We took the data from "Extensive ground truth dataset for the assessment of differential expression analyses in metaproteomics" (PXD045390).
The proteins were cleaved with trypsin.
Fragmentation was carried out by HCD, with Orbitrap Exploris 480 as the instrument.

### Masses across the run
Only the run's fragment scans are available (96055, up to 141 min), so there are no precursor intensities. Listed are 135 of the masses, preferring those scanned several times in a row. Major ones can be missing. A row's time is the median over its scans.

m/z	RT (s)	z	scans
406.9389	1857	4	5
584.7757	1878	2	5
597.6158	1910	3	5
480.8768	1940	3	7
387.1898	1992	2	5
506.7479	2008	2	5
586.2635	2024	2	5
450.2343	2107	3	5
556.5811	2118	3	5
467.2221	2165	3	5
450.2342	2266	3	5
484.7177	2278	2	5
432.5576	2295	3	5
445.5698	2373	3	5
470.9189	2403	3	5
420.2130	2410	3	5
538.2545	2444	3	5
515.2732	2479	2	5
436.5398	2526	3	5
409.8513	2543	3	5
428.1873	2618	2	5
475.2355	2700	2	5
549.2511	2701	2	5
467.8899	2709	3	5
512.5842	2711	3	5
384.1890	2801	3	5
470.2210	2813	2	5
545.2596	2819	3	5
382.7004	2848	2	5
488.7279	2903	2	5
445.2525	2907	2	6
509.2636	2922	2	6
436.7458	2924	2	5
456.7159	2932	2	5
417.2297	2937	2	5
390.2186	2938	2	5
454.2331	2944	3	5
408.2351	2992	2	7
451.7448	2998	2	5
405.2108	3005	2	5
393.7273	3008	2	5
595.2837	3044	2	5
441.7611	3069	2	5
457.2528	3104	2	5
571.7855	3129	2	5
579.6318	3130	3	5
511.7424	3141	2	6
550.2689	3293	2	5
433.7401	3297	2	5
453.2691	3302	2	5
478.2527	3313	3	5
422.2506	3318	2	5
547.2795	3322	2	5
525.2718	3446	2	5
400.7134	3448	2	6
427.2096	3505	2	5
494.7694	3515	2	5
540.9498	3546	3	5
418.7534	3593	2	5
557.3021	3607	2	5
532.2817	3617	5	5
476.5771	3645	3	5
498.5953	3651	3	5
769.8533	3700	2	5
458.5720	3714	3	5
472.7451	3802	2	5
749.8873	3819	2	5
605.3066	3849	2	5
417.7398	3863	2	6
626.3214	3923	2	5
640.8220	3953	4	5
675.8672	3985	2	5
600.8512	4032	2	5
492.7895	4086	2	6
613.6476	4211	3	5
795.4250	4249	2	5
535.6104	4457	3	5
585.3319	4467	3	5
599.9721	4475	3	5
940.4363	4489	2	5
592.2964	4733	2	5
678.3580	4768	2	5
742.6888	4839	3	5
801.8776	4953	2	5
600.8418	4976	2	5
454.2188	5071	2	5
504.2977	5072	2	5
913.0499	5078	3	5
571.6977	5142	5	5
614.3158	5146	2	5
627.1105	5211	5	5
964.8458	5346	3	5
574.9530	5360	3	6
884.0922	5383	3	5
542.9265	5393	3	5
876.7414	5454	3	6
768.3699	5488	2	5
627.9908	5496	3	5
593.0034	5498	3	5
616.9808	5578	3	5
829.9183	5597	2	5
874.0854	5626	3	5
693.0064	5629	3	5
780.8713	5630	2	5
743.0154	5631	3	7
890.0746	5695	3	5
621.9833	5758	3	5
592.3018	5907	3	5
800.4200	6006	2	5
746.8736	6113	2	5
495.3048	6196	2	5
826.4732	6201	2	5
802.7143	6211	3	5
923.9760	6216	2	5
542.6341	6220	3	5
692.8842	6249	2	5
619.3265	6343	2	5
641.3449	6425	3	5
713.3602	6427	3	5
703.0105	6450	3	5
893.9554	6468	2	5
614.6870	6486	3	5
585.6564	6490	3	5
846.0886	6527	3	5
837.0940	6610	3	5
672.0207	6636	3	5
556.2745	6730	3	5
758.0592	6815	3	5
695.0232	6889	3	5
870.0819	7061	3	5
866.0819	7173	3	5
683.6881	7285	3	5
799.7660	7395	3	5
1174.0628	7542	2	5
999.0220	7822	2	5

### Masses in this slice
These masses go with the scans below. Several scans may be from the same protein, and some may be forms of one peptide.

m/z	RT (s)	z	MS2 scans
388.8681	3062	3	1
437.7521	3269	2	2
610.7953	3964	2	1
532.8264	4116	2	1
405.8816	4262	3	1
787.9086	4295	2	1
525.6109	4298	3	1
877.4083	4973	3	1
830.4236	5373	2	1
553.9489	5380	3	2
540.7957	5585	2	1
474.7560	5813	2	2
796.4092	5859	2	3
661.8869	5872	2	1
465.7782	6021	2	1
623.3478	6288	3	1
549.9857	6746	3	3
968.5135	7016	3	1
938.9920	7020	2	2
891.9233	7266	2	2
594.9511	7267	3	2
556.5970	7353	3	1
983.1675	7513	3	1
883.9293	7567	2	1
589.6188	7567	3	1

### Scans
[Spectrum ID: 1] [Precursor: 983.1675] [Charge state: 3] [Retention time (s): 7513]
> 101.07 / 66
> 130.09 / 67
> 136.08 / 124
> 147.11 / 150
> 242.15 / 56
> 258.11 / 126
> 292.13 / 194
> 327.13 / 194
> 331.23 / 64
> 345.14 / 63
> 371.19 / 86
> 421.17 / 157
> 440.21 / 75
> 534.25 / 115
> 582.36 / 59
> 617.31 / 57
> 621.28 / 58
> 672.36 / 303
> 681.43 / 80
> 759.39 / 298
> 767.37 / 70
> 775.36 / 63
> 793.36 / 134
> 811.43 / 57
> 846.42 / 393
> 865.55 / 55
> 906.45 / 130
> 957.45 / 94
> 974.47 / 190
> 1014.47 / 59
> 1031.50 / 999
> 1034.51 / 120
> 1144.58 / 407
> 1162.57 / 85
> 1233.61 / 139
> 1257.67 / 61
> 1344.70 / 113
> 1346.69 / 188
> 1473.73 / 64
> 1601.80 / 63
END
Match: YQELSTALQQAIQESLLGQSSPEDALK - 0.99
Protein: Solute-binding component of ABC transporter (RL3809, Q1MCN1, Rhizobium johnstonii)
Annotated peaks:
  101.07 Imm-Q
  130.09 y1-NH3
  136.08 Imm-Y
  147.11 y1
  242.15 LQ internal
  258.11 QE internal
  292.13 b2
  327.13 QES-H2O internal
  331.23 y3
  345.14 QES internal
  371.19 y7-H2O 2+
  421.17 b3
  534.25 b4
  621.28 b5
  672.36 y6
  759.39 y7
  775.36 b7-H2O
  793.36 b7
  846.42 y8
  906.45 b8
  957.45 y9-NH3
  974.47 y9
  1014.47 y10-NH3
  1031.50 y10
  1034.51 b9
  1144.58 y11
  1162.57 b10
  1233.61 b11
  1257.67 y12
  1344.70 y13
  1346.69 b12
  1473.73 y14
  1601.80 y15

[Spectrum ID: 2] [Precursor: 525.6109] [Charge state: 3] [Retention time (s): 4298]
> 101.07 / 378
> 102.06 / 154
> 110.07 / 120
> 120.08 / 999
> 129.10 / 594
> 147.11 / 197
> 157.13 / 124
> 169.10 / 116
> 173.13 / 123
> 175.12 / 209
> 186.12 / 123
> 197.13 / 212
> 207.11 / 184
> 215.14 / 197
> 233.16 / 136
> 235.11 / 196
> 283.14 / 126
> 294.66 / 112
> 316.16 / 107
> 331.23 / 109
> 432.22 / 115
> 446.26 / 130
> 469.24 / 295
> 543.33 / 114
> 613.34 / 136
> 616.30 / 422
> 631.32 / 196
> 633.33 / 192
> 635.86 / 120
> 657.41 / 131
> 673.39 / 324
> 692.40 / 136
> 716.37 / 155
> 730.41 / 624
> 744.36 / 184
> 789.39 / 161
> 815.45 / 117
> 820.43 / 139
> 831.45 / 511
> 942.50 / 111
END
Match: DGKPAFQTGGGLDALK - 0.99
Protein: Solute-binding component of ABC transporter (RL3809, Q1MCN1, Rhizobium johnstonii)
Annotated peaks:
  101.07 Imm-Q
  120.08 Imm-F
  129.10 y1-H2O
  147.11 y1
  169.10 PA internal
  186.12 GK internal
  283.14 b3-H2O
  316.16 PAF internal
  331.23 y3
  446.26 y4
  469.24 b5
  616.30 b6
  673.39 y7
  716.37 a7
  730.41 y8
  744.36 b7
  831.45 y9

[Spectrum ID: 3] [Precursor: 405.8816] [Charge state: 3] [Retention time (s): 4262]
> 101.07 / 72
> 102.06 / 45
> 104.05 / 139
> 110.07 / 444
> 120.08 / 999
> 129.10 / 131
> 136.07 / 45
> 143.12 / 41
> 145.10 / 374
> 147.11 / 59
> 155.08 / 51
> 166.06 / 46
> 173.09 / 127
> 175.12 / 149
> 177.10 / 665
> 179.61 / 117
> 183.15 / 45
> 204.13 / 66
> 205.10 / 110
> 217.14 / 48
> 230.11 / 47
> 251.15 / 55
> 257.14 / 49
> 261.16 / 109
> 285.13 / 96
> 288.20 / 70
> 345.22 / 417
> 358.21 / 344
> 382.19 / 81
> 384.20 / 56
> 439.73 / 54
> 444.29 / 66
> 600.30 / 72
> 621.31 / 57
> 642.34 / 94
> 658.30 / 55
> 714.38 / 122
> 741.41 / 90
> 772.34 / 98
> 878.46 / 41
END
Match: MIHFENVGLR - 0.99
Protein: Cell division ATP-binding protein FtsE (ftsE, Q1MB66, Rhizobium johnstonii)
Annotated peaks:
  102.06 Imm-E
  104.05 Imm-M
  110.07 Imm-H
  120.08 Imm-F
  175.12 y1
  217.14 a2
  251.15 IH internal
  257.14 HF-CO internal
  285.13 HF internal
  288.20 y2
  345.22 y3
  382.19 b3
  444.29 y4
  658.30 b5
  772.34 b6
Apparently also in the isolation window: GFTATDFHVFHPGGK, 4+, precursor 405.20. Ions: y1 147.11, y2 204.13, b2 205.10, y3 261.16, y4 358.21, y6 642.34, y7 741.41, y8 878.46

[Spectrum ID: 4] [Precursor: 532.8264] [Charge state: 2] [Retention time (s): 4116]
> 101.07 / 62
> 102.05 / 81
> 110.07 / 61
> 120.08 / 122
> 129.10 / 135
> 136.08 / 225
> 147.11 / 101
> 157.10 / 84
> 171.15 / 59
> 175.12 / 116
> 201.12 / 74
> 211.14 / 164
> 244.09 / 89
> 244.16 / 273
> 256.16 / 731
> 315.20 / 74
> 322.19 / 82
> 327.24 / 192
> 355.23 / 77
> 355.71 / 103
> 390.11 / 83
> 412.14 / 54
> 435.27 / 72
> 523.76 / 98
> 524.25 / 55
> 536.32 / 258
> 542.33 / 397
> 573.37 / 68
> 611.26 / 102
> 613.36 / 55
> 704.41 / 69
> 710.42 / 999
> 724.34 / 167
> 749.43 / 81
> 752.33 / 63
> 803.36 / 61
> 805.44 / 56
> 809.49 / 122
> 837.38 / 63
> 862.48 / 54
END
Match: VGVVPAPGIAGK - 0.99
Protein: Solute-binding component of ABC transporter (RL3809, Q1MCN1, Rhizobium johnstonii)
Annotated peaks:
  129.10 a2
  147.11 y1
  157.10 b2
  256.16 b3
  327.24 a4
  355.23 b4
  355.71 y8 2+
  542.33 y6
  613.36 y7
  710.42 y8
  809.49 y9

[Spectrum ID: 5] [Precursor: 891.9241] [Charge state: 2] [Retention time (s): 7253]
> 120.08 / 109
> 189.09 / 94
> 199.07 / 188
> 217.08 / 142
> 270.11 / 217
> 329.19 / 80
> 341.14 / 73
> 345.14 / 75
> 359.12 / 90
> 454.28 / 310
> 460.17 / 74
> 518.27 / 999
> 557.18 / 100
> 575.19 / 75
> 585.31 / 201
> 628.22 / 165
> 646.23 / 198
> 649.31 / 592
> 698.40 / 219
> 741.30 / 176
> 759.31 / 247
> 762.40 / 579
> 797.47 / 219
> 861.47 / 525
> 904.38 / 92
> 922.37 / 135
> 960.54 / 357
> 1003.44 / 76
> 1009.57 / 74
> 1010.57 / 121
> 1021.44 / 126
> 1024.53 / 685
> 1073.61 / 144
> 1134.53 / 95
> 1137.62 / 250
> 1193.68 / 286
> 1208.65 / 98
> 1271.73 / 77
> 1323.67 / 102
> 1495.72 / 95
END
Match: DTAGDDALYVLMPM(ox)RV - 0.99
Protein: Beta sliding clamp (dnaN, Q1MMH8, Rhizobium johnstonii)
Annotated peaks:
  189.09 a2
  199.07 b2-H2O
  217.08 b2
  270.11 b3-H2O
  345.14 b4
  359.12 AGDD internal
  454.28 y4-CH4SO
  460.17 b5
  518.27 y4
  557.18 b6-H2O
  575.19 b6
  585.31 y5-CH4SO
  628.22 b7-H2O
  646.23 b7
  649.31 y5
  698.40 y6-CH4SO
  741.30 b8-H2O
  759.31 b8
  762.40 y6
  797.47 y7-CH4SO
  861.47 y7
  922.37 b9
  960.54 y8-CH4SO
  1003.44 b10-H2O
  1021.44 b10
  1024.53 y8
  1073.61 y9-CH4SO
  1134.53 b11
  1137.62 y9
  1208.65 y10
  1323.67 y11
  1495.72 y13

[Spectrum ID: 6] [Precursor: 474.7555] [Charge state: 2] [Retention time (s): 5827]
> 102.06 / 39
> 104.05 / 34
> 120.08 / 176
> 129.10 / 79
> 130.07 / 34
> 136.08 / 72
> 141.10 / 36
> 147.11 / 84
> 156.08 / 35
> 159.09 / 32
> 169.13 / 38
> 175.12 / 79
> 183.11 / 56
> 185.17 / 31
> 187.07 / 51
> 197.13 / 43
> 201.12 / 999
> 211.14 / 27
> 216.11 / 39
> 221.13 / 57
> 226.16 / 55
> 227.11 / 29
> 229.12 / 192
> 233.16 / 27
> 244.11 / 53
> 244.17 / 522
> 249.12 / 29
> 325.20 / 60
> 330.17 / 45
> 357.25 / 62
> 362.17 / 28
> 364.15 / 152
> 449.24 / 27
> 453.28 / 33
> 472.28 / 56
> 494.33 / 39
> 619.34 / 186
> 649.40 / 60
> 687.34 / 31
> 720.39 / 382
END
Match: DLTFDIPK - 0.99
Protein: Cell division ATP-binding protein FtsE (ftsE, Q1MB66, Rhizobium johnstonii)
Annotated peaks:
  120.08 Imm-F
  129.10 y1-H2O
  147.11 y1
  201.12 a2
  211.14 IP internal
  221.13 TF-CO internal
  226.16 y2-H2O
  229.12 b2
  244.17 y2
  249.12 TF internal
  330.17 b3
  357.25 y3
  364.15 TFD internal
  472.28 y4
  619.34 y5
  687.34 b6-H2O
  720.39 y6

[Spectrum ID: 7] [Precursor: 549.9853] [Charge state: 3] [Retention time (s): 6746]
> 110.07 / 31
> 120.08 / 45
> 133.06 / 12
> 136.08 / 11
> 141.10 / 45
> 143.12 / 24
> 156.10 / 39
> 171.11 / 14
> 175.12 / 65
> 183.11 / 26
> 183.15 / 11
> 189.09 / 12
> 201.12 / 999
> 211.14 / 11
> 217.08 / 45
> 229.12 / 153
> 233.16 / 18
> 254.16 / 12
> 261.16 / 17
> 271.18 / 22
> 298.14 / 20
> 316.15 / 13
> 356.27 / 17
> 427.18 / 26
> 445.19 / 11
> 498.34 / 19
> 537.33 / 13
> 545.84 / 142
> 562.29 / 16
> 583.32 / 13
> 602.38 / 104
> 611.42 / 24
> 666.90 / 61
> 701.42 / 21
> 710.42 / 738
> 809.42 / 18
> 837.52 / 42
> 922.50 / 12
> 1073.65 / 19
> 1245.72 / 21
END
Match: DISEIPRPELPLLR - 0.99
Protein: Cell division ATP-binding protein FtsE (ftsE, Q1MB66, Rhizobium johnstonii)
Annotated peaks:
  175.12 y1
  183.15 IP-CO internal
  189.09 SE-CO internal
  201.12 a2
  211.14 IP internal
  217.08 SE internal
  229.12 b2
  254.16 PR internal
  298.14 b3-H2O
  316.15 b3
  427.18 b4-H2O
  445.19 b4
  498.34 y4
  537.33 y9-NH3 2+
  545.84 y9 2+
  602.38 y10 2+
  611.42 y5
  666.90 y11 2+
  701.42 y12-H2O 2+
  710.42 y12 2+
  837.52 y7
  1073.65 y9-NH3

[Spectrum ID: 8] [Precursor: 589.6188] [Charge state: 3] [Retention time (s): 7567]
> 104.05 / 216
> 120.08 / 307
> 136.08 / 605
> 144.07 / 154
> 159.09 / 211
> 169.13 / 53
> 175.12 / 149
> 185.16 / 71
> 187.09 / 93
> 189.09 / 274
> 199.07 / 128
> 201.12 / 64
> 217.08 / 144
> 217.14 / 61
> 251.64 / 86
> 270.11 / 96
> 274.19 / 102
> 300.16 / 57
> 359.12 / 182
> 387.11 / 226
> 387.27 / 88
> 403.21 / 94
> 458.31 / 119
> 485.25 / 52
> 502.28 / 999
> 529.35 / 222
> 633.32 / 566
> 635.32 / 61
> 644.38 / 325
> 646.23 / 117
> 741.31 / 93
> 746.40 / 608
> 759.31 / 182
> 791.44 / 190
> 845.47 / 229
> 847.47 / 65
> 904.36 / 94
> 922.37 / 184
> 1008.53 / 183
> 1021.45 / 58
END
Against scan 5, the neutral mass is about 16.00 Da lighter. Recurring here: scan 5's b2, b7, b8, b9 and b10. Shifted by that mass: scan 5's y4 to 502.28, y5 to 633.32, y6 to 746.40, y7 to 845.47, y8 to 1008.53.
Match: DTAGDDALYVLMPMRV - 0.99
Protein: Beta sliding clamp (dnaN, Q1MMH8, Rhizobium johnstonii)
Annotated peaks:
  104.05 Imm-M
  136.08 Imm-Y
  189.09 a2
  199.07 b2-H2O
  217.08 b2
  251.64 y4 2+
  270.11 b3-H2O
  274.19 y2
  300.16 DAL internal
  359.12 AGDD internal
  485.25 y4-NH3
  502.28 y4
  633.32 y5
  646.23 b7
  741.31 b8-H2O
  746.40 y6
  759.31 b8
  845.47 y7
  904.36 b9-H2O
  922.37 b9
  1008.53 y8
  1021.45 b10

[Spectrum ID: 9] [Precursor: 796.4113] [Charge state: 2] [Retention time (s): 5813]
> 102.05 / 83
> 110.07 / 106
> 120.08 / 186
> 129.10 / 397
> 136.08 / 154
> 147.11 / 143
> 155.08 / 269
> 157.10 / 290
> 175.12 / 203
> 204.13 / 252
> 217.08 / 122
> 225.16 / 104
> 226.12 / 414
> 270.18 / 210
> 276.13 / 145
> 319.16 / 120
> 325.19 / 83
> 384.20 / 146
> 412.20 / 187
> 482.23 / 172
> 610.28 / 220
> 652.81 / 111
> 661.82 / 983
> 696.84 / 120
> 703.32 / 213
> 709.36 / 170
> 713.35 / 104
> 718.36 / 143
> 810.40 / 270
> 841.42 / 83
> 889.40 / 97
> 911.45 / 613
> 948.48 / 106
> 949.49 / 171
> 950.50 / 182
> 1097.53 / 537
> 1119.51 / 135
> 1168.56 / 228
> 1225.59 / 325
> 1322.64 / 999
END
Match: GVLPGAWTTVQYDGK - 0.99
Protein: Solute-binding component of ABC transporter (RL3809, Q1MCN1, Rhizobium johnstonii)
Annotated peaks:
  129.10 a2
  136.08 Imm-Y
  147.11 y1
  155.08 PG internal
  157.10 b2
  204.13 y2
  226.12 PGA internal
  270.18 b3
  319.16 y3
  412.20 PGAW internal
  482.23 y4
  610.28 y5
  652.81 y12-H2O 2+
  661.82 y12 2+
  709.36 y6
  718.36 y13 2+
  810.40 y7
  911.45 y8
  1097.53 y9
  1168.56 y10
  1225.59 y11
  1322.64 y12

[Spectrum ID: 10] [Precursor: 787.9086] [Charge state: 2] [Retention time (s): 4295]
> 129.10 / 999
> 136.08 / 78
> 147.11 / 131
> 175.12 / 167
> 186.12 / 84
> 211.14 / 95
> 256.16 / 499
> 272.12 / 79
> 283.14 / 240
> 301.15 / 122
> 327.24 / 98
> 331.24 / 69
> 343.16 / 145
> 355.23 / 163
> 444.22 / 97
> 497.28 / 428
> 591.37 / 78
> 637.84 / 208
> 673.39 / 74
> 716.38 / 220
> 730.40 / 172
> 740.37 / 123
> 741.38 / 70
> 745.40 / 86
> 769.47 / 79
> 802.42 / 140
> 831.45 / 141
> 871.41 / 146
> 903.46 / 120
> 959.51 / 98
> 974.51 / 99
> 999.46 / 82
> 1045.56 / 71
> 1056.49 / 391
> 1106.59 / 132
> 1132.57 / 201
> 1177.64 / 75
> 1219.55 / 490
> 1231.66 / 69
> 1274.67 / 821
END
Same neutral mass as scan 2, at another charge and at about the same time. Shared peaks include scan 2's y1, y3, y7, y8 and y9.
Match: DGKPAFQTGGGLDALK - 0.99
Protein: Solute-binding component of ABC transporter (RL3809, Q1MCN1, Rhizobium johnstonii)
Annotated peaks:
  129.10 y1-H2O
  147.11 y1
  283.14 b3-H2O
  301.15 b3
  331.24 y3
  343.16 GGLD internal
  637.84 y13 2+
  673.39 y7
  730.40 y8
  831.45 y9
  959.51 y10
  999.46 b11-NH3
  1106.59 y11
  1177.64 y12
  1274.67 y13

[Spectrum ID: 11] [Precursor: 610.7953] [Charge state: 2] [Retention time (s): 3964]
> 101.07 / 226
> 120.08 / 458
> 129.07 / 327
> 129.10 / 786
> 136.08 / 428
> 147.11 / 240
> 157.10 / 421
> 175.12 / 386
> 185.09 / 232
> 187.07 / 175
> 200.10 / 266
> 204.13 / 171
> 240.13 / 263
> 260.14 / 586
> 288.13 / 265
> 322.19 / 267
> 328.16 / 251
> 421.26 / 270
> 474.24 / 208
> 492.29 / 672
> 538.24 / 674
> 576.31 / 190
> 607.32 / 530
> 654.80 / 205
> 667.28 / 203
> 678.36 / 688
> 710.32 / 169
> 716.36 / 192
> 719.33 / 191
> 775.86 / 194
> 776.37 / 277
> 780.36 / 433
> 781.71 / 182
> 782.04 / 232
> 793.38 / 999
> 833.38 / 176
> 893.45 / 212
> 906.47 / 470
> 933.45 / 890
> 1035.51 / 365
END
Match: TWDELTEQAK - 0.90
Protein: Solute-binding component of ABC transporter (RL3809, Q1MCN1, Rhizobium johnstonii)
Annotated peaks:
  101.07 Imm-Q
  129.10 y1-H2O
  147.11 y1
  260.14 a2
  288.13 b2
  576.31 y5
  933.45 y8
Apparently also in the isolation window: AGAQLLEPM(ox)M(ox)K, 2+, precursor 610.80. Ions: b2 129.07, b3 200.10, b4 328.16, y4 538.24, y5 667.28, y6 780.36, y7 893.45

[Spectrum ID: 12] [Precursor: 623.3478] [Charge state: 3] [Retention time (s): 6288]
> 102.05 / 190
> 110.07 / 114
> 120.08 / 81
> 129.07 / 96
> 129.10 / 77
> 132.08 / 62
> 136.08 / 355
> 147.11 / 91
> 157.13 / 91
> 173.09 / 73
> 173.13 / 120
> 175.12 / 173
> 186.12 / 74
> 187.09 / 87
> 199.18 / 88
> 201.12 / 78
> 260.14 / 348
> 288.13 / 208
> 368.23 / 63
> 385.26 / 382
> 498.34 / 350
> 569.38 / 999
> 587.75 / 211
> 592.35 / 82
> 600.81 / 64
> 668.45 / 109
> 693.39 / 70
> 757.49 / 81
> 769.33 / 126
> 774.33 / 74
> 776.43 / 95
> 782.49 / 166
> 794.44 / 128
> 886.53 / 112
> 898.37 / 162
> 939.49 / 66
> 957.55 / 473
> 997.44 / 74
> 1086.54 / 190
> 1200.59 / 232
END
Match: LLDHLTTYENVALPLR - 0.99
Protein: Cell division ATP-binding protein FtsE (ftsE, Q1MB66, Rhizobium johnstonii)
Annotated peaks:
  102.05 Imm-E
  110.07 Imm-H
  136.08 Imm-Y
  175.12 y1
  199.18 a2
  368.23 y3-NH3
  385.26 y3
  498.34 y4
  569.38 y5
  592.35 b5
  668.45 y6
  693.39 b6
  776.43 b7-H2O
  782.49 y7
  794.44 b7
  939.49 b8-H2O
  1086.54 b9
  1200.59 b10

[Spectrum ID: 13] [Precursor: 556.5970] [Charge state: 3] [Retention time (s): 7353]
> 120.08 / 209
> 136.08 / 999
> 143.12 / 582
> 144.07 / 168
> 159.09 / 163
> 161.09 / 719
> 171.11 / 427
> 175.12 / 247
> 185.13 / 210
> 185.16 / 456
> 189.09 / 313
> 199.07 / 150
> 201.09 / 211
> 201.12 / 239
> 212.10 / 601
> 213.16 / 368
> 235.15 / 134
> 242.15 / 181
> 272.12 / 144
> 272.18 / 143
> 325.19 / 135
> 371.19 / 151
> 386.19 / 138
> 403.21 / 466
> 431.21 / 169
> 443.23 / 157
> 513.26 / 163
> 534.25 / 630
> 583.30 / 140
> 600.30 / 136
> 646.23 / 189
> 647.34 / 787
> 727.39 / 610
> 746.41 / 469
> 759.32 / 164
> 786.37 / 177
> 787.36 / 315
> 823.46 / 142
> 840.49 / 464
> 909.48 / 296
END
Relative to scan 8, this peptide measures about 99.07 Da lighter. The peaks in common include scan 8's b7 and b8. Shifted by that mass: scan 8's y2 to 175.12 (y1 here), y4 to 403.21 (y3 here), y5 to 534.25 (y4 here), y6 to 647.34 (y5 here), y7 to 746.41 (y6 here).
Match: DTAGDDALYVLMPMR - 0.99
Protein: Beta sliding clamp (dnaN, Q1MMH8, Rhizobium johnstonii)
Annotated peaks:
  136.08 Imm-Y
  175.12 y1
  189.09 a2
  199.07 b2-H2O
  386.19 y3-NH3
  403.21 y3
  534.25 y4
  646.23 b7
  647.34 y5
  746.41 y6
  759.32 b8
  909.48 y7

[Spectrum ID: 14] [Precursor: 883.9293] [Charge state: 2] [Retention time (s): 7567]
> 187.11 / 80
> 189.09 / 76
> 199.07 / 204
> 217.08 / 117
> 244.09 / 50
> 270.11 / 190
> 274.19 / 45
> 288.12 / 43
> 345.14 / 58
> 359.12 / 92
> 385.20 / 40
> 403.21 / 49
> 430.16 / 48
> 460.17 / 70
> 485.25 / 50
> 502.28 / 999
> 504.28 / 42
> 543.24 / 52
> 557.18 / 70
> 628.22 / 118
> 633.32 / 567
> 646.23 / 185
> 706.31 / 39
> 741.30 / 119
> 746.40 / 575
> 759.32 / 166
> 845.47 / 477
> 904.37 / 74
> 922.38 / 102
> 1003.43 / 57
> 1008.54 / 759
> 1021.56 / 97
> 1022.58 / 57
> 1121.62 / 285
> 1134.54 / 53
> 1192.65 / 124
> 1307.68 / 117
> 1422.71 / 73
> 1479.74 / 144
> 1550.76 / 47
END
Same neutral mass as scan 8, at another charge and at about the same time. Shared peaks include that scan's b8, b9, y2, y4, y5, y6, y7 and y8.
Match: DTAGDDALYVLMPMRV - 0.99
Protein: Beta sliding clamp (dnaN, Q1MMH8, Rhizobium johnstonii)
Annotated peaks:
  189.09 a2
  199.07 b2-H2O
  217.08 b2
  244.09 AGD internal
  270.11 b3-H2O
  274.19 y2
  288.12 b3
  345.14 b4
  359.12 AGDD internal
  385.20 PMR internal
  460.17 b5
  485.25 y4-NH3
  502.28 y4
  557.18 b6-H2O
  628.22 b7-H2O
  633.32 y5
  646.23 b7
  741.30 b8-H2O
  746.40 y6
  759.32 b8
  845.47 y7
  904.37 b9-H2O
  922.38 b9
  1003.43 b10-H2O
  1008.54 y8
  1121.62 y9
  1134.54 b11
  1192.65 y10
  1307.68 y11
  1422.71 y12
  1479.74 y13
  1550.76 y14

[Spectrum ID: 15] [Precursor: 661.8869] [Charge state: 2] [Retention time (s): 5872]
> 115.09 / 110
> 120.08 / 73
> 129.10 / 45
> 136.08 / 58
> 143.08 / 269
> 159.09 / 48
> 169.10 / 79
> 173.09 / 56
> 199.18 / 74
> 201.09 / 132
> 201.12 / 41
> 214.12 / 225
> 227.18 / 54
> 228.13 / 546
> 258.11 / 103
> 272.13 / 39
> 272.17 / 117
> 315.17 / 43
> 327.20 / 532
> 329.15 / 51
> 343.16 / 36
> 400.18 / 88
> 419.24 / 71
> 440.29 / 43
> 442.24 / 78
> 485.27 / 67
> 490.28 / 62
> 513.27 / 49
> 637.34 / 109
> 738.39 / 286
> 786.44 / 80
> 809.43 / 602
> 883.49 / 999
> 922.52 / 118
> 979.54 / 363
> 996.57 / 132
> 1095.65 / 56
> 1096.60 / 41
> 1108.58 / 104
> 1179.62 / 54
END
Match: INVLPPVLSGGEK - 0.90
Protein: Cell division ATP-binding protein FtsE (ftsE, Q1MB66, Rhizobium johnstonii)
Annotated peaks:
  129.10 y1-H2O
  201.12 LS internal
  228.13 b2
  315.17 y3-H2O
  327.20 b3
  440.29 b4
  442.24 y9 2+
  490.28 y10-NH3 2+
  786.44 y8
  883.49 y9
  979.54 y10-NH3
  996.57 y10
  1095.65 y11
Apparently also in the isolation window: AAAEGIATFAFPR, 2+, precursor 661.35. Ions: b2 143.08, b3 214.12, y2 272.17, b4 343.16, b5 400.18, y3 419.24, b6 513.27, y5 637.34, y6 738.39, y7 809.43, y8 922.52, y10 1108.58, y11 1179.62

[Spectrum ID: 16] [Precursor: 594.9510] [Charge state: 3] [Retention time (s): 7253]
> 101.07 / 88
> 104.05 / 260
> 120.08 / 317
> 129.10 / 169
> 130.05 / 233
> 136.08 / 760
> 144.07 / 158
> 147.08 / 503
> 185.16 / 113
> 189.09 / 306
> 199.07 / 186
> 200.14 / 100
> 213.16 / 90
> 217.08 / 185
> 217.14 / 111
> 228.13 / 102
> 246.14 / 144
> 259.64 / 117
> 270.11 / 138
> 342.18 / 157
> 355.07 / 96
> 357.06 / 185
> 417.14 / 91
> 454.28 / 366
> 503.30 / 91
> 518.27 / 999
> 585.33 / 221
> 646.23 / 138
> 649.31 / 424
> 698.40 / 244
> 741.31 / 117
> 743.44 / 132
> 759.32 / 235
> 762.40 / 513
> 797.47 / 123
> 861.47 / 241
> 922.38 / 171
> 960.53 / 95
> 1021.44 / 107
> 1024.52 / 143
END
The same neutral mass as scan 5, at another charge and at about the same time. The peaks in common include scan 5's b8, b9, b10, y4, y5, y6, y7 and y8.
Match: DTAGDDALYVLMPM(ox)RV - 0.90
Protein: Beta sliding clamp (dnaN, Q1MMH8, Rhizobium johnstonii)
Annotated peaks:
  104.05 Imm-M
  136.08 Imm-Y
  185.16 VL-CO internal
  189.09 a2
  199.07 b2-H2O
  213.16 VL internal
  217.08 b2
  259.64 y4 2+
  270.11 b3-H2O
  454.28 y4-CH4SO
  518.27 y4
  646.23 b7
  649.31 y5
  698.40 y6-CH4SO
  741.31 b8-H2O
  759.32 b8
  762.40 y6
  797.47 y7-CH4SO
  861.47 y7
  922.38 b9
  960.53 y8-CH4SO
  1021.44 b10
  1024.52 y8

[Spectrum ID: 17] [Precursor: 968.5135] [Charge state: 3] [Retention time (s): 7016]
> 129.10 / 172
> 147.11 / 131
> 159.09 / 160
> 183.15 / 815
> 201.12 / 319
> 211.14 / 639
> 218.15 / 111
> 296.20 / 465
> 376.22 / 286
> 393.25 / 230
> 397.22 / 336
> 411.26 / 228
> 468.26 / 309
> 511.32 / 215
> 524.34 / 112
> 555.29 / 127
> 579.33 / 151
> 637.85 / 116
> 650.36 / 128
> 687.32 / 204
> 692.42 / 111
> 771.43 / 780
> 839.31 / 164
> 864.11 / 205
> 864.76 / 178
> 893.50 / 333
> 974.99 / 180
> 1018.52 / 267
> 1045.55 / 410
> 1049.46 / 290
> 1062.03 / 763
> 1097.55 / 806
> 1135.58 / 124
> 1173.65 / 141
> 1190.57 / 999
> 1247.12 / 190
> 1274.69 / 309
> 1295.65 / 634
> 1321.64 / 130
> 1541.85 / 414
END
Match: LSLPIWASSYEDPAVTKGQEELISAAK - 0.90
Protein: Solute-binding component of ABC transporter (RL3809, Q1MCN1, Rhizobium johnstonii)
Annotated peaks:
  129.10 y1-H2O
  147.11 y1
  159.09 Imm-W
  183.15 LP-CO internal
  201.12 b2
  211.14 LP internal
  218.15 y2
  296.20 b3-H2O
  376.22 y4
  393.25 b4-H2O
  397.22 PIW internal
  411.26 b4
  468.26 PIWA internal
  524.34 b5
  555.29 PIWAS internal
  637.85 y12 2+
  692.42 b6-H2O
  771.43 y15 2+
  974.99 y18 2+
  1018.52 y19 2+
  1045.55 y10
  1062.03 y20 2+
  1097.55 y21 2+
  1173.65 y11
  1190.57 y22 2+
  1247.12 y23 2+
  1274.69 y12
  1295.65 y24 2+
  1541.85 y15

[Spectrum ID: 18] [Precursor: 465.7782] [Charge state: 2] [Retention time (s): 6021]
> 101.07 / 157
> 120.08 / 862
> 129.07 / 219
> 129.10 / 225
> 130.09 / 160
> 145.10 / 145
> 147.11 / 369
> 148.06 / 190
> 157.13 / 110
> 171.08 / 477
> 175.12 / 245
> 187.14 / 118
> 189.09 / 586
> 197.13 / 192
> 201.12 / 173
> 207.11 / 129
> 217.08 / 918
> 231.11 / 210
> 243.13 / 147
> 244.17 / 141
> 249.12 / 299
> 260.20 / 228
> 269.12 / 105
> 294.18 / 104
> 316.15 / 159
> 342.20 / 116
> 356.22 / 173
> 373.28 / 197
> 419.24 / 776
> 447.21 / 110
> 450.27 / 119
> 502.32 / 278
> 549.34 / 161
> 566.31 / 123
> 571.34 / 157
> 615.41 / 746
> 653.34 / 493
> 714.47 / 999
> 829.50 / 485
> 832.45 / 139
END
Match: TDVLELLK - 0.99
Protein: Cell division ATP-binding protein FtsE (ftsE, Q1MB66, Rhizobium johnstonii)
Annotated peaks:
  129.10 y1-H2O
  130.09 y1-NH3
  147.11 y1
  189.09 a2
  217.08 b2
  243.13 LE internal
  260.20 y2
  316.15 b3
  342.20 VLE internal
  356.22 LEL internal
  373.28 y3
  502.32 y4
  615.41 y5
  714.47 y6
  829.50 y7

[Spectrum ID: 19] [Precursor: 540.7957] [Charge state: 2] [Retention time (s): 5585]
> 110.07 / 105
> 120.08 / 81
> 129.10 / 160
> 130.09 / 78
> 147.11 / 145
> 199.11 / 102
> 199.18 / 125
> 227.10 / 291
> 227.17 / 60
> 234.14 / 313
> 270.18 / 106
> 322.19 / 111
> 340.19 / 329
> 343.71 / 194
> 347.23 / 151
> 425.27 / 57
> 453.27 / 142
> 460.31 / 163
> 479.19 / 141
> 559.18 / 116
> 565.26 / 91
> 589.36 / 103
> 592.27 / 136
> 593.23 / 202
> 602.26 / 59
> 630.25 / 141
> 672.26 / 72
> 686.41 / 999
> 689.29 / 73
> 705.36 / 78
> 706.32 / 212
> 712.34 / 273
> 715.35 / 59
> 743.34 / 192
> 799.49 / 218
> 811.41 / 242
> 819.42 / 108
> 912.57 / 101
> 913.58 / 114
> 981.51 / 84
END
Match: VGIVFQDFR - 0.99
Protein: Cell division ATP-binding protein FtsE (ftsE, Q1MB66, Rhizobium johnstonii)
Annotated peaks:
  120.08 Imm-F
  129.10 a2
  270.18 b3
  322.19 y2
  712.34 y5
  811.41 y6
  981.51 y8
Apparently also in the isolation window: NPDEHIILPEIISK, 3+, precursor 539.97. Ions: y1 147.11, y2 234.14, y3 347.23, y4 460.31, b5 593.23, y6 686.41, b6 706.32, y7 799.49, y8 912.57

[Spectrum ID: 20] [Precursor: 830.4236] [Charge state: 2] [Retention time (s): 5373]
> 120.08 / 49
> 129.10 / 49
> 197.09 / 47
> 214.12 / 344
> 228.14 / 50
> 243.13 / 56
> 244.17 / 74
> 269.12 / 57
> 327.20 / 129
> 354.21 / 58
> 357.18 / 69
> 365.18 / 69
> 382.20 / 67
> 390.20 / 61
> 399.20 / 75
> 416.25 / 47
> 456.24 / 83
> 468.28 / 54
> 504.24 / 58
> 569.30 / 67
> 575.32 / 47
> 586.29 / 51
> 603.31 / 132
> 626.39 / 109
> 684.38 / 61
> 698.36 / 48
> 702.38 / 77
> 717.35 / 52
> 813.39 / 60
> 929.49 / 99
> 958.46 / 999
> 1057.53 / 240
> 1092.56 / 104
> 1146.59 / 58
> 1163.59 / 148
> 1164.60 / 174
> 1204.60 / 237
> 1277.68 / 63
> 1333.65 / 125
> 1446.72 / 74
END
Match: VNLEFVPYEGLHDK - 0.99
Protein: Solute-binding component of ABC transporter (RL3809, Q1MCN1, Rhizobium johnstonii)
Annotated peaks:
  120.08 Imm-F
  129.10 y1-H2O
  197.09 b2-NH3
  214.12 b2
  228.14 NL internal
  243.13 LE internal
  327.20 b3
  357.18 NLE internal
  390.20 LEF internal
  399.20 y3
  456.24 b4
  504.24 NLEF internal
  569.30 y5
  603.31 b5
  684.38 b6-H2O
  702.38 b6
  958.46 y8
  1057.53 y9
  1204.60 y10
  1333.65 y11
  1446.72 y12

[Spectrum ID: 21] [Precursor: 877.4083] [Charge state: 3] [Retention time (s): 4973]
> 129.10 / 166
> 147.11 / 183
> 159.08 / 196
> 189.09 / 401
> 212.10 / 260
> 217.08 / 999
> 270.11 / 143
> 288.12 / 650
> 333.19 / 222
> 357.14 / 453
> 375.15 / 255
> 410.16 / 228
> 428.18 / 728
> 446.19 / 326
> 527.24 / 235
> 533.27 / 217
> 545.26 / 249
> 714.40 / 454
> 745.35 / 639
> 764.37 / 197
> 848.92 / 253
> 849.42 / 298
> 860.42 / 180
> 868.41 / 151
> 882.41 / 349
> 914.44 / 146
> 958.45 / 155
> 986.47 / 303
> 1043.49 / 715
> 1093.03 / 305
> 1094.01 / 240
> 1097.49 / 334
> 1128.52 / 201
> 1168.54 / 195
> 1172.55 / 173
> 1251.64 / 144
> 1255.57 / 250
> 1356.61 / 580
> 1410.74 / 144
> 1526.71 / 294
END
Match: SEASAVNGSMGLGITSASQHPDEAWK - 0.99
Protein: Solute-binding component of ABC transporter (RL3809, Q1MCN1, Rhizobium johnstonii)
Annotated peaks:
  129.10 y1-H2O
  147.11 y1
  159.08 AS internal
  189.09 a2
  217.08 b2
  270.11 b3-H2O
  288.12 b3
  333.19 y2
  357.14 b4-H2O
  375.15 b4
  428.18 b5-H2O
  446.19 b5
  527.24 b6-H2O
  533.27 y4
  545.26 b6
  745.35 y6
  848.92 y16 2+
  849.42 y16 2+ isotope
  882.41 y7
  914.44 y17 2+
  986.47 y19 2+
  1043.49 y20 2+
  1093.03 y21 2+
  1097.49 y9
  1128.52 y22 2+
  1168.54 y10
  1255.57 y11
  1356.61 y12
  1526.71 y14

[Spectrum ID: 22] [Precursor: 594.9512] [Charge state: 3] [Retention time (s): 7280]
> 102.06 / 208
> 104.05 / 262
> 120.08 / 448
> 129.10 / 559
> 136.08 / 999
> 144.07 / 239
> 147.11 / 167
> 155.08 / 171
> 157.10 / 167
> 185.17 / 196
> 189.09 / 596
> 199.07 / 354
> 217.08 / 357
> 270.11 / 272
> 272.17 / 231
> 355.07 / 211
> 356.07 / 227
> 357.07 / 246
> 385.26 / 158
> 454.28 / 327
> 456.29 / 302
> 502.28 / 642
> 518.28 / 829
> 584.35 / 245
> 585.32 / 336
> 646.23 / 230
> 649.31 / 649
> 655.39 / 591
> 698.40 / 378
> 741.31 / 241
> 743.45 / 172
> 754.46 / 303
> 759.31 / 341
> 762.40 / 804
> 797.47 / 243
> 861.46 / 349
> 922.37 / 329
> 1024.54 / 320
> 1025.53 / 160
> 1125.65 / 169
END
Same precursor as scan 16 and at about the same time. Recurring here: scan 16's b7, b8, b9, y4, y5, y6, y7 and y8.
Match: DTAGDDALYVLMPM(ox)RV - 0.50; or DTAGDDALYVLM(ox)PMRV - 0.40
Positional isomers that this scan does not fully resolve.
Protein: Beta sliding clamp (dnaN, Q1MMH8, Rhizobium johnstonii)
Annotated peaks under the best match:
  104.05 Imm-M
  136.08 Imm-Y
  189.09 a2
  199.07 b2-H2O
  217.08 b2
  270.11 b3-H2O
  454.28 y4-CH4SO
  518.28 y4
  585.32 y5-CH4SO
  646.23 b7
  649.31 y5
  698.40 y6-CH4SO
  741.31 b8-H2O
  759.31 b8
  762.40 y6
  797.47 y7-CH4SO
  861.46 y7
  922.37 b9
  1024.54 y8
Apparently also in the isolation window: ATNALSVEELVAQALPR, 3+, precursor 594.66. Ions: y2 272.17, y3 385.26, y4 456.29, y5 584.35, y6 655.39, y7 754.46

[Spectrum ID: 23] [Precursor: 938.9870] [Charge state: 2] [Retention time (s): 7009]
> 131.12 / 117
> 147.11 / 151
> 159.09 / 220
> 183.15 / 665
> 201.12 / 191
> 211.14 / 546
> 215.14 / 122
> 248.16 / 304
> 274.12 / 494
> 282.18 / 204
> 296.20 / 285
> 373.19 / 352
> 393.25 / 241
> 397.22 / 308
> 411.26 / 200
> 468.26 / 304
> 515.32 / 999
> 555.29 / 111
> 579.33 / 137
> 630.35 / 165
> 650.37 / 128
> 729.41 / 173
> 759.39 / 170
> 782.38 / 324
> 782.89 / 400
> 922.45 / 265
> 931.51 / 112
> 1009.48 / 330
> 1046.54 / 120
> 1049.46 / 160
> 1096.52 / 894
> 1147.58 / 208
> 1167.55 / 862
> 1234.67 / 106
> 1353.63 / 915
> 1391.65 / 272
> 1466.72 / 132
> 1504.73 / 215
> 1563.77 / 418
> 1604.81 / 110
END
Against scan 17, the neutral mass is about 1026.56 Da lighter. Recurring here: that scan's b2, b4 and y1.
Match: LSLPIWASSYEDPAVTK - 0.99
Protein: Solute-binding component of ABC transporter (RL3809, Q1MCN1, Rhizobium johnstonii)
Annotated peaks:
  147.11 y1
  159.09 Imm-W
  183.15 LP-CO internal
  201.12 b2
  211.14 LP internal
  248.16 y2
  296.20 b3-H2O
  393.25 b4-H2O
  397.22 PIW internal
  411.26 b4
  468.26 PIWA internal
  515.32 y5
  555.29 PIWAS internal
  630.35 y6
  759.39 y7
  782.38 y14 2+
  782.89 y14 2+ isotope
  922.45 y8
  1009.48 y9
  1096.52 y10
  1167.55 y11
  1353.63 y12
  1466.72 y13
  1563.77 y14
Apparently also in the isolation window: LC(cam)VLDETDSGLDIDALK, 2+, precursor 938.96. Ions: b2 274.12, b3 373.19, y9 931.51, y10 1046.54, y11 1147.58, y13 1391.65, y14 1504.73

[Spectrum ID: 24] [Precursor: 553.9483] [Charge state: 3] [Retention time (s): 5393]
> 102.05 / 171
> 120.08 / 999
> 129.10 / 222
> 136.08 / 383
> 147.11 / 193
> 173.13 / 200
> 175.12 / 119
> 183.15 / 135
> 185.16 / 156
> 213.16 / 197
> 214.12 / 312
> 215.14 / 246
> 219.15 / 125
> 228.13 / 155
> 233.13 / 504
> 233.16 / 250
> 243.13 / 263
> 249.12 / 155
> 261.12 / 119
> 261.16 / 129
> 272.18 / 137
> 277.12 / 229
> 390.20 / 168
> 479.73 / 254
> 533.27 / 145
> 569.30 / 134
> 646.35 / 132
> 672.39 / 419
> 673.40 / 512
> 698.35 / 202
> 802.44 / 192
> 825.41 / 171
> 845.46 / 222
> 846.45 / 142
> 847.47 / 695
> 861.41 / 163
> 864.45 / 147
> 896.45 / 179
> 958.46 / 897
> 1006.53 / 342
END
Same neutral mass as scan 20, in a different charge state and at about the same time. Recurring here: that scan's b2, y5 and y8.
Match: VNLEFVPYEGLHDK - 0.90
Protein: Solute-binding component of ABC transporter (RL3809, Q1MCN1, Rhizobium johnstonii)
Annotated peaks:
  102.05 Imm-E
  120.08 Imm-F
  129.10 y1-H2O
  136.08 Imm-Y
  147.11 y1
  214.12 b2
  390.20 LEF internal
  479.73 y8 2+
  569.30 y5
  698.35 y6
  861.41 y7
  958.46 y8

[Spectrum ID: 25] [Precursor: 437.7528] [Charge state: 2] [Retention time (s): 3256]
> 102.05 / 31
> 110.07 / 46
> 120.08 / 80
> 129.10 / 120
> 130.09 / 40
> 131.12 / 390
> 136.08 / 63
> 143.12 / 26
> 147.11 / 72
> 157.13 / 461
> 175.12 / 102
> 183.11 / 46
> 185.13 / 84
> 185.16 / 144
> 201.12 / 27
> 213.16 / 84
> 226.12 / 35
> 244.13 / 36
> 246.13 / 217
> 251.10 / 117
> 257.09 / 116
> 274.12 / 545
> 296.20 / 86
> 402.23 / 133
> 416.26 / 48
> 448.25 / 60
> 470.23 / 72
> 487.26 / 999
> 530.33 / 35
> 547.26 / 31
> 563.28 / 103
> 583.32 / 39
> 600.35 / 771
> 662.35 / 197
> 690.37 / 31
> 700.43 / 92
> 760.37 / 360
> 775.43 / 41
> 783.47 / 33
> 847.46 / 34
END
Match: VLVDVSSR - 0.90
Protein: Solute-binding component of ABC transporter (RL3809, Q1MCN1, Rhizobium johnstonii)
Annotated peaks:
  175.12 y1
  185.16 a2
  213.16 b2
  448.25 y4
  563.28 y5
  662.35 y6
  775.43 y7

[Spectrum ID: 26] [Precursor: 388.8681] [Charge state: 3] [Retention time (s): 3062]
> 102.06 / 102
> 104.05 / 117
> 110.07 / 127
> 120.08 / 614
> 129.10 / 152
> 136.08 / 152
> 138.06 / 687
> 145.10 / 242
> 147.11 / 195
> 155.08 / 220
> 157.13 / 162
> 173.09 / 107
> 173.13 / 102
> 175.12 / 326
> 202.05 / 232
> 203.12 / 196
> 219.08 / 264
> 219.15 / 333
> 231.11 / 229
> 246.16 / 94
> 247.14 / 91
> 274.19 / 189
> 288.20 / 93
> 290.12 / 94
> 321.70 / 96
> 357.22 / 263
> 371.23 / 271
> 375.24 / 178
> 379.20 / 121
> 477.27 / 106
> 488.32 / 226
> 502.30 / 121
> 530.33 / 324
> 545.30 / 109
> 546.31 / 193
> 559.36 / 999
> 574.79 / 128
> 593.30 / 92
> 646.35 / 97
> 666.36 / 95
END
Match: EFLEEDVRK - 0.90
Protein: Solute-binding component of ABC transporter (RL3809, Q1MCN1, Rhizobium johnstonii)
Annotated peaks:
  102.06 a1
  120.08 Imm-F
  129.10 y1-H2O
  147.11 y1
  379.20 y6-H2O 2+
  646.35 y5

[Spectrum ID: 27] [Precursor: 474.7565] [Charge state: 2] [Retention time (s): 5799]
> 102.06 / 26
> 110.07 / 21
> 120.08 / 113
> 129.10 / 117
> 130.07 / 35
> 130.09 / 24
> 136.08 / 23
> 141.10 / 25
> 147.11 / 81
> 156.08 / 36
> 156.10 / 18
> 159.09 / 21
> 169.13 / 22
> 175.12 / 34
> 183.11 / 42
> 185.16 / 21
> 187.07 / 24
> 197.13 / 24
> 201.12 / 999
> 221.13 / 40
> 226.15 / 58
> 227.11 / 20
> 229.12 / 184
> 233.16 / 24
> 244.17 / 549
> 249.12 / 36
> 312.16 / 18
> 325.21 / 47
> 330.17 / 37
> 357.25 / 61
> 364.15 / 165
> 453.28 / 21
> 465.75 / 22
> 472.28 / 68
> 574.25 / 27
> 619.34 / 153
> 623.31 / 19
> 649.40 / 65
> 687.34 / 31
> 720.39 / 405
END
The same precursor as scan 6 and at about the same time. Recurring here: that scan's b2, b3, y1, y2, y3, y4, y5 and y6.
Match: DLTFDIPK - 0.99
Protein: Cell division ATP-binding protein FtsE (ftsE, Q1MB66, Rhizobium johnstonii)
Annotated peaks:
  120.08 Imm-F
  129.10 y1-H2O
  130.09 y1-NH3
  147.11 y1
  201.12 a2
  221.13 TF-CO internal
  226.15 y2-H2O
  229.12 b2
  244.17 y2
  249.12 TF internal
  312.16 b3-H2O
  330.17 b3
  357.25 y3
  364.15 TFD internal
  465.75 p-H2O 2+
  472.28 y4
  574.25 b5-H2O
  619.34 y5
  687.34 b6-H2O
  720.39 y6

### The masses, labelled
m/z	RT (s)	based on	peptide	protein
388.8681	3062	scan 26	EFLEEDVRK	Solute-binding component of ABC transporter (Q1MCN1)
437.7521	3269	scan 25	VLVDVSSR	Solute-binding component of ABC transporter (Q1MCN1)
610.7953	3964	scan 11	TWDELTEQAK	Solute-binding component of ABC transporter (Q1MCN1)
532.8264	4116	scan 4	VGVVPAPGIAGK	Solute-binding component of ABC transporter (Q1MCN1)
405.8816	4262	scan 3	MIHFENVGLR	ftsE
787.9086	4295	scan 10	DGKPAFQTGGGLDALK	Solute-binding component of ABC transporter (Q1MCN1)
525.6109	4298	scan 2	DGKPAFQTGGGLDALK	Solute-binding component of ABC transporter (Q1MCN1)
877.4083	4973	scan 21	SEASAVNGSMGLGITSASQHPDEAWK	Solute-binding component of ABC transporter (Q1MCN1)
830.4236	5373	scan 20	VNLEFVPYEGLHDK	Solute-binding component of ABC transporter (Q1MCN1)
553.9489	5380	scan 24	VNLEFVPYEGLHDK	Solute-binding component of ABC transporter (Q1MCN1)
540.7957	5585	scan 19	VGIVFQDFR	ftsE
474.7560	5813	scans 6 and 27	DLTFDIPK	ftsE
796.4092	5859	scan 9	GVLPGAWTTVQYDGK	Solute-binding component of ABC transporter (Q1MCN1)
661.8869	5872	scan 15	INVLPPVLSGGEK	ftsE
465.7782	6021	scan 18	TDVLELLK	ftsE
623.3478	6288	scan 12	LLDHLTTYENVALPLR	ftsE
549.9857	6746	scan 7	DISEIPRPELPLLR	ftsE
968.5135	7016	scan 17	LSLPIWASSYEDPAVTKGQEELISAAK	Solute-binding component of ABC transporter (Q1MCN1)
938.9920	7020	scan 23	LSLPIWASSYEDPAVTK	Solute-binding component of ABC transporter (Q1MCN1)
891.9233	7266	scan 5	DTAGDDALYVLMPM(ox)RV	dnaN
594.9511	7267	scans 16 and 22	DTAGDDALYVLMPM(ox)RV	dnaN
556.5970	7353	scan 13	DTAGDDALYVLMPMR	dnaN
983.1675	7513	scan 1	YQELSTALQQAIQESLLGQSSPEDALK	Solute-binding component of ABC transporter (Q1MCN1)
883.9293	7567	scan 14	DTAGDDALYVLMPMRV	dnaN
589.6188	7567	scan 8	DTAGDDALYVLMPMRV	dnaN

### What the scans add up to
- Scans 1, 2, 4, 9, 10, 11, 17, 20, 21, 23, 24, 25 and 26: 11 peptides of Solute-binding component of ABC transporter (RL3809, Q1MCN1, Rhizobium johnstonii). These scans cover residues 60-73, 102-109, 117-131, 162-171, 211-226, 243-251, 283-320, 337-363 and 378-404 of its 412 residues.
- Scans 3, 6, 7, 12, 15, 18, 19 and 27: 7 peptides of Cell division ATP-binding protein FtsE (ftsE, Q1MB66, Rhizobium johnstonii). These scans cover residues 1-10, 20-27, 65-78, 81-105, 116-123 and 131-143 of its 219 residues.
- Scans 5, 8, 13, 14, 16 and 22: 2 peptides of Beta sliding clamp (dnaN, Q1MMH8, Rhizobium johnstonii). These scans cover residues 357-372 of its 372 residues.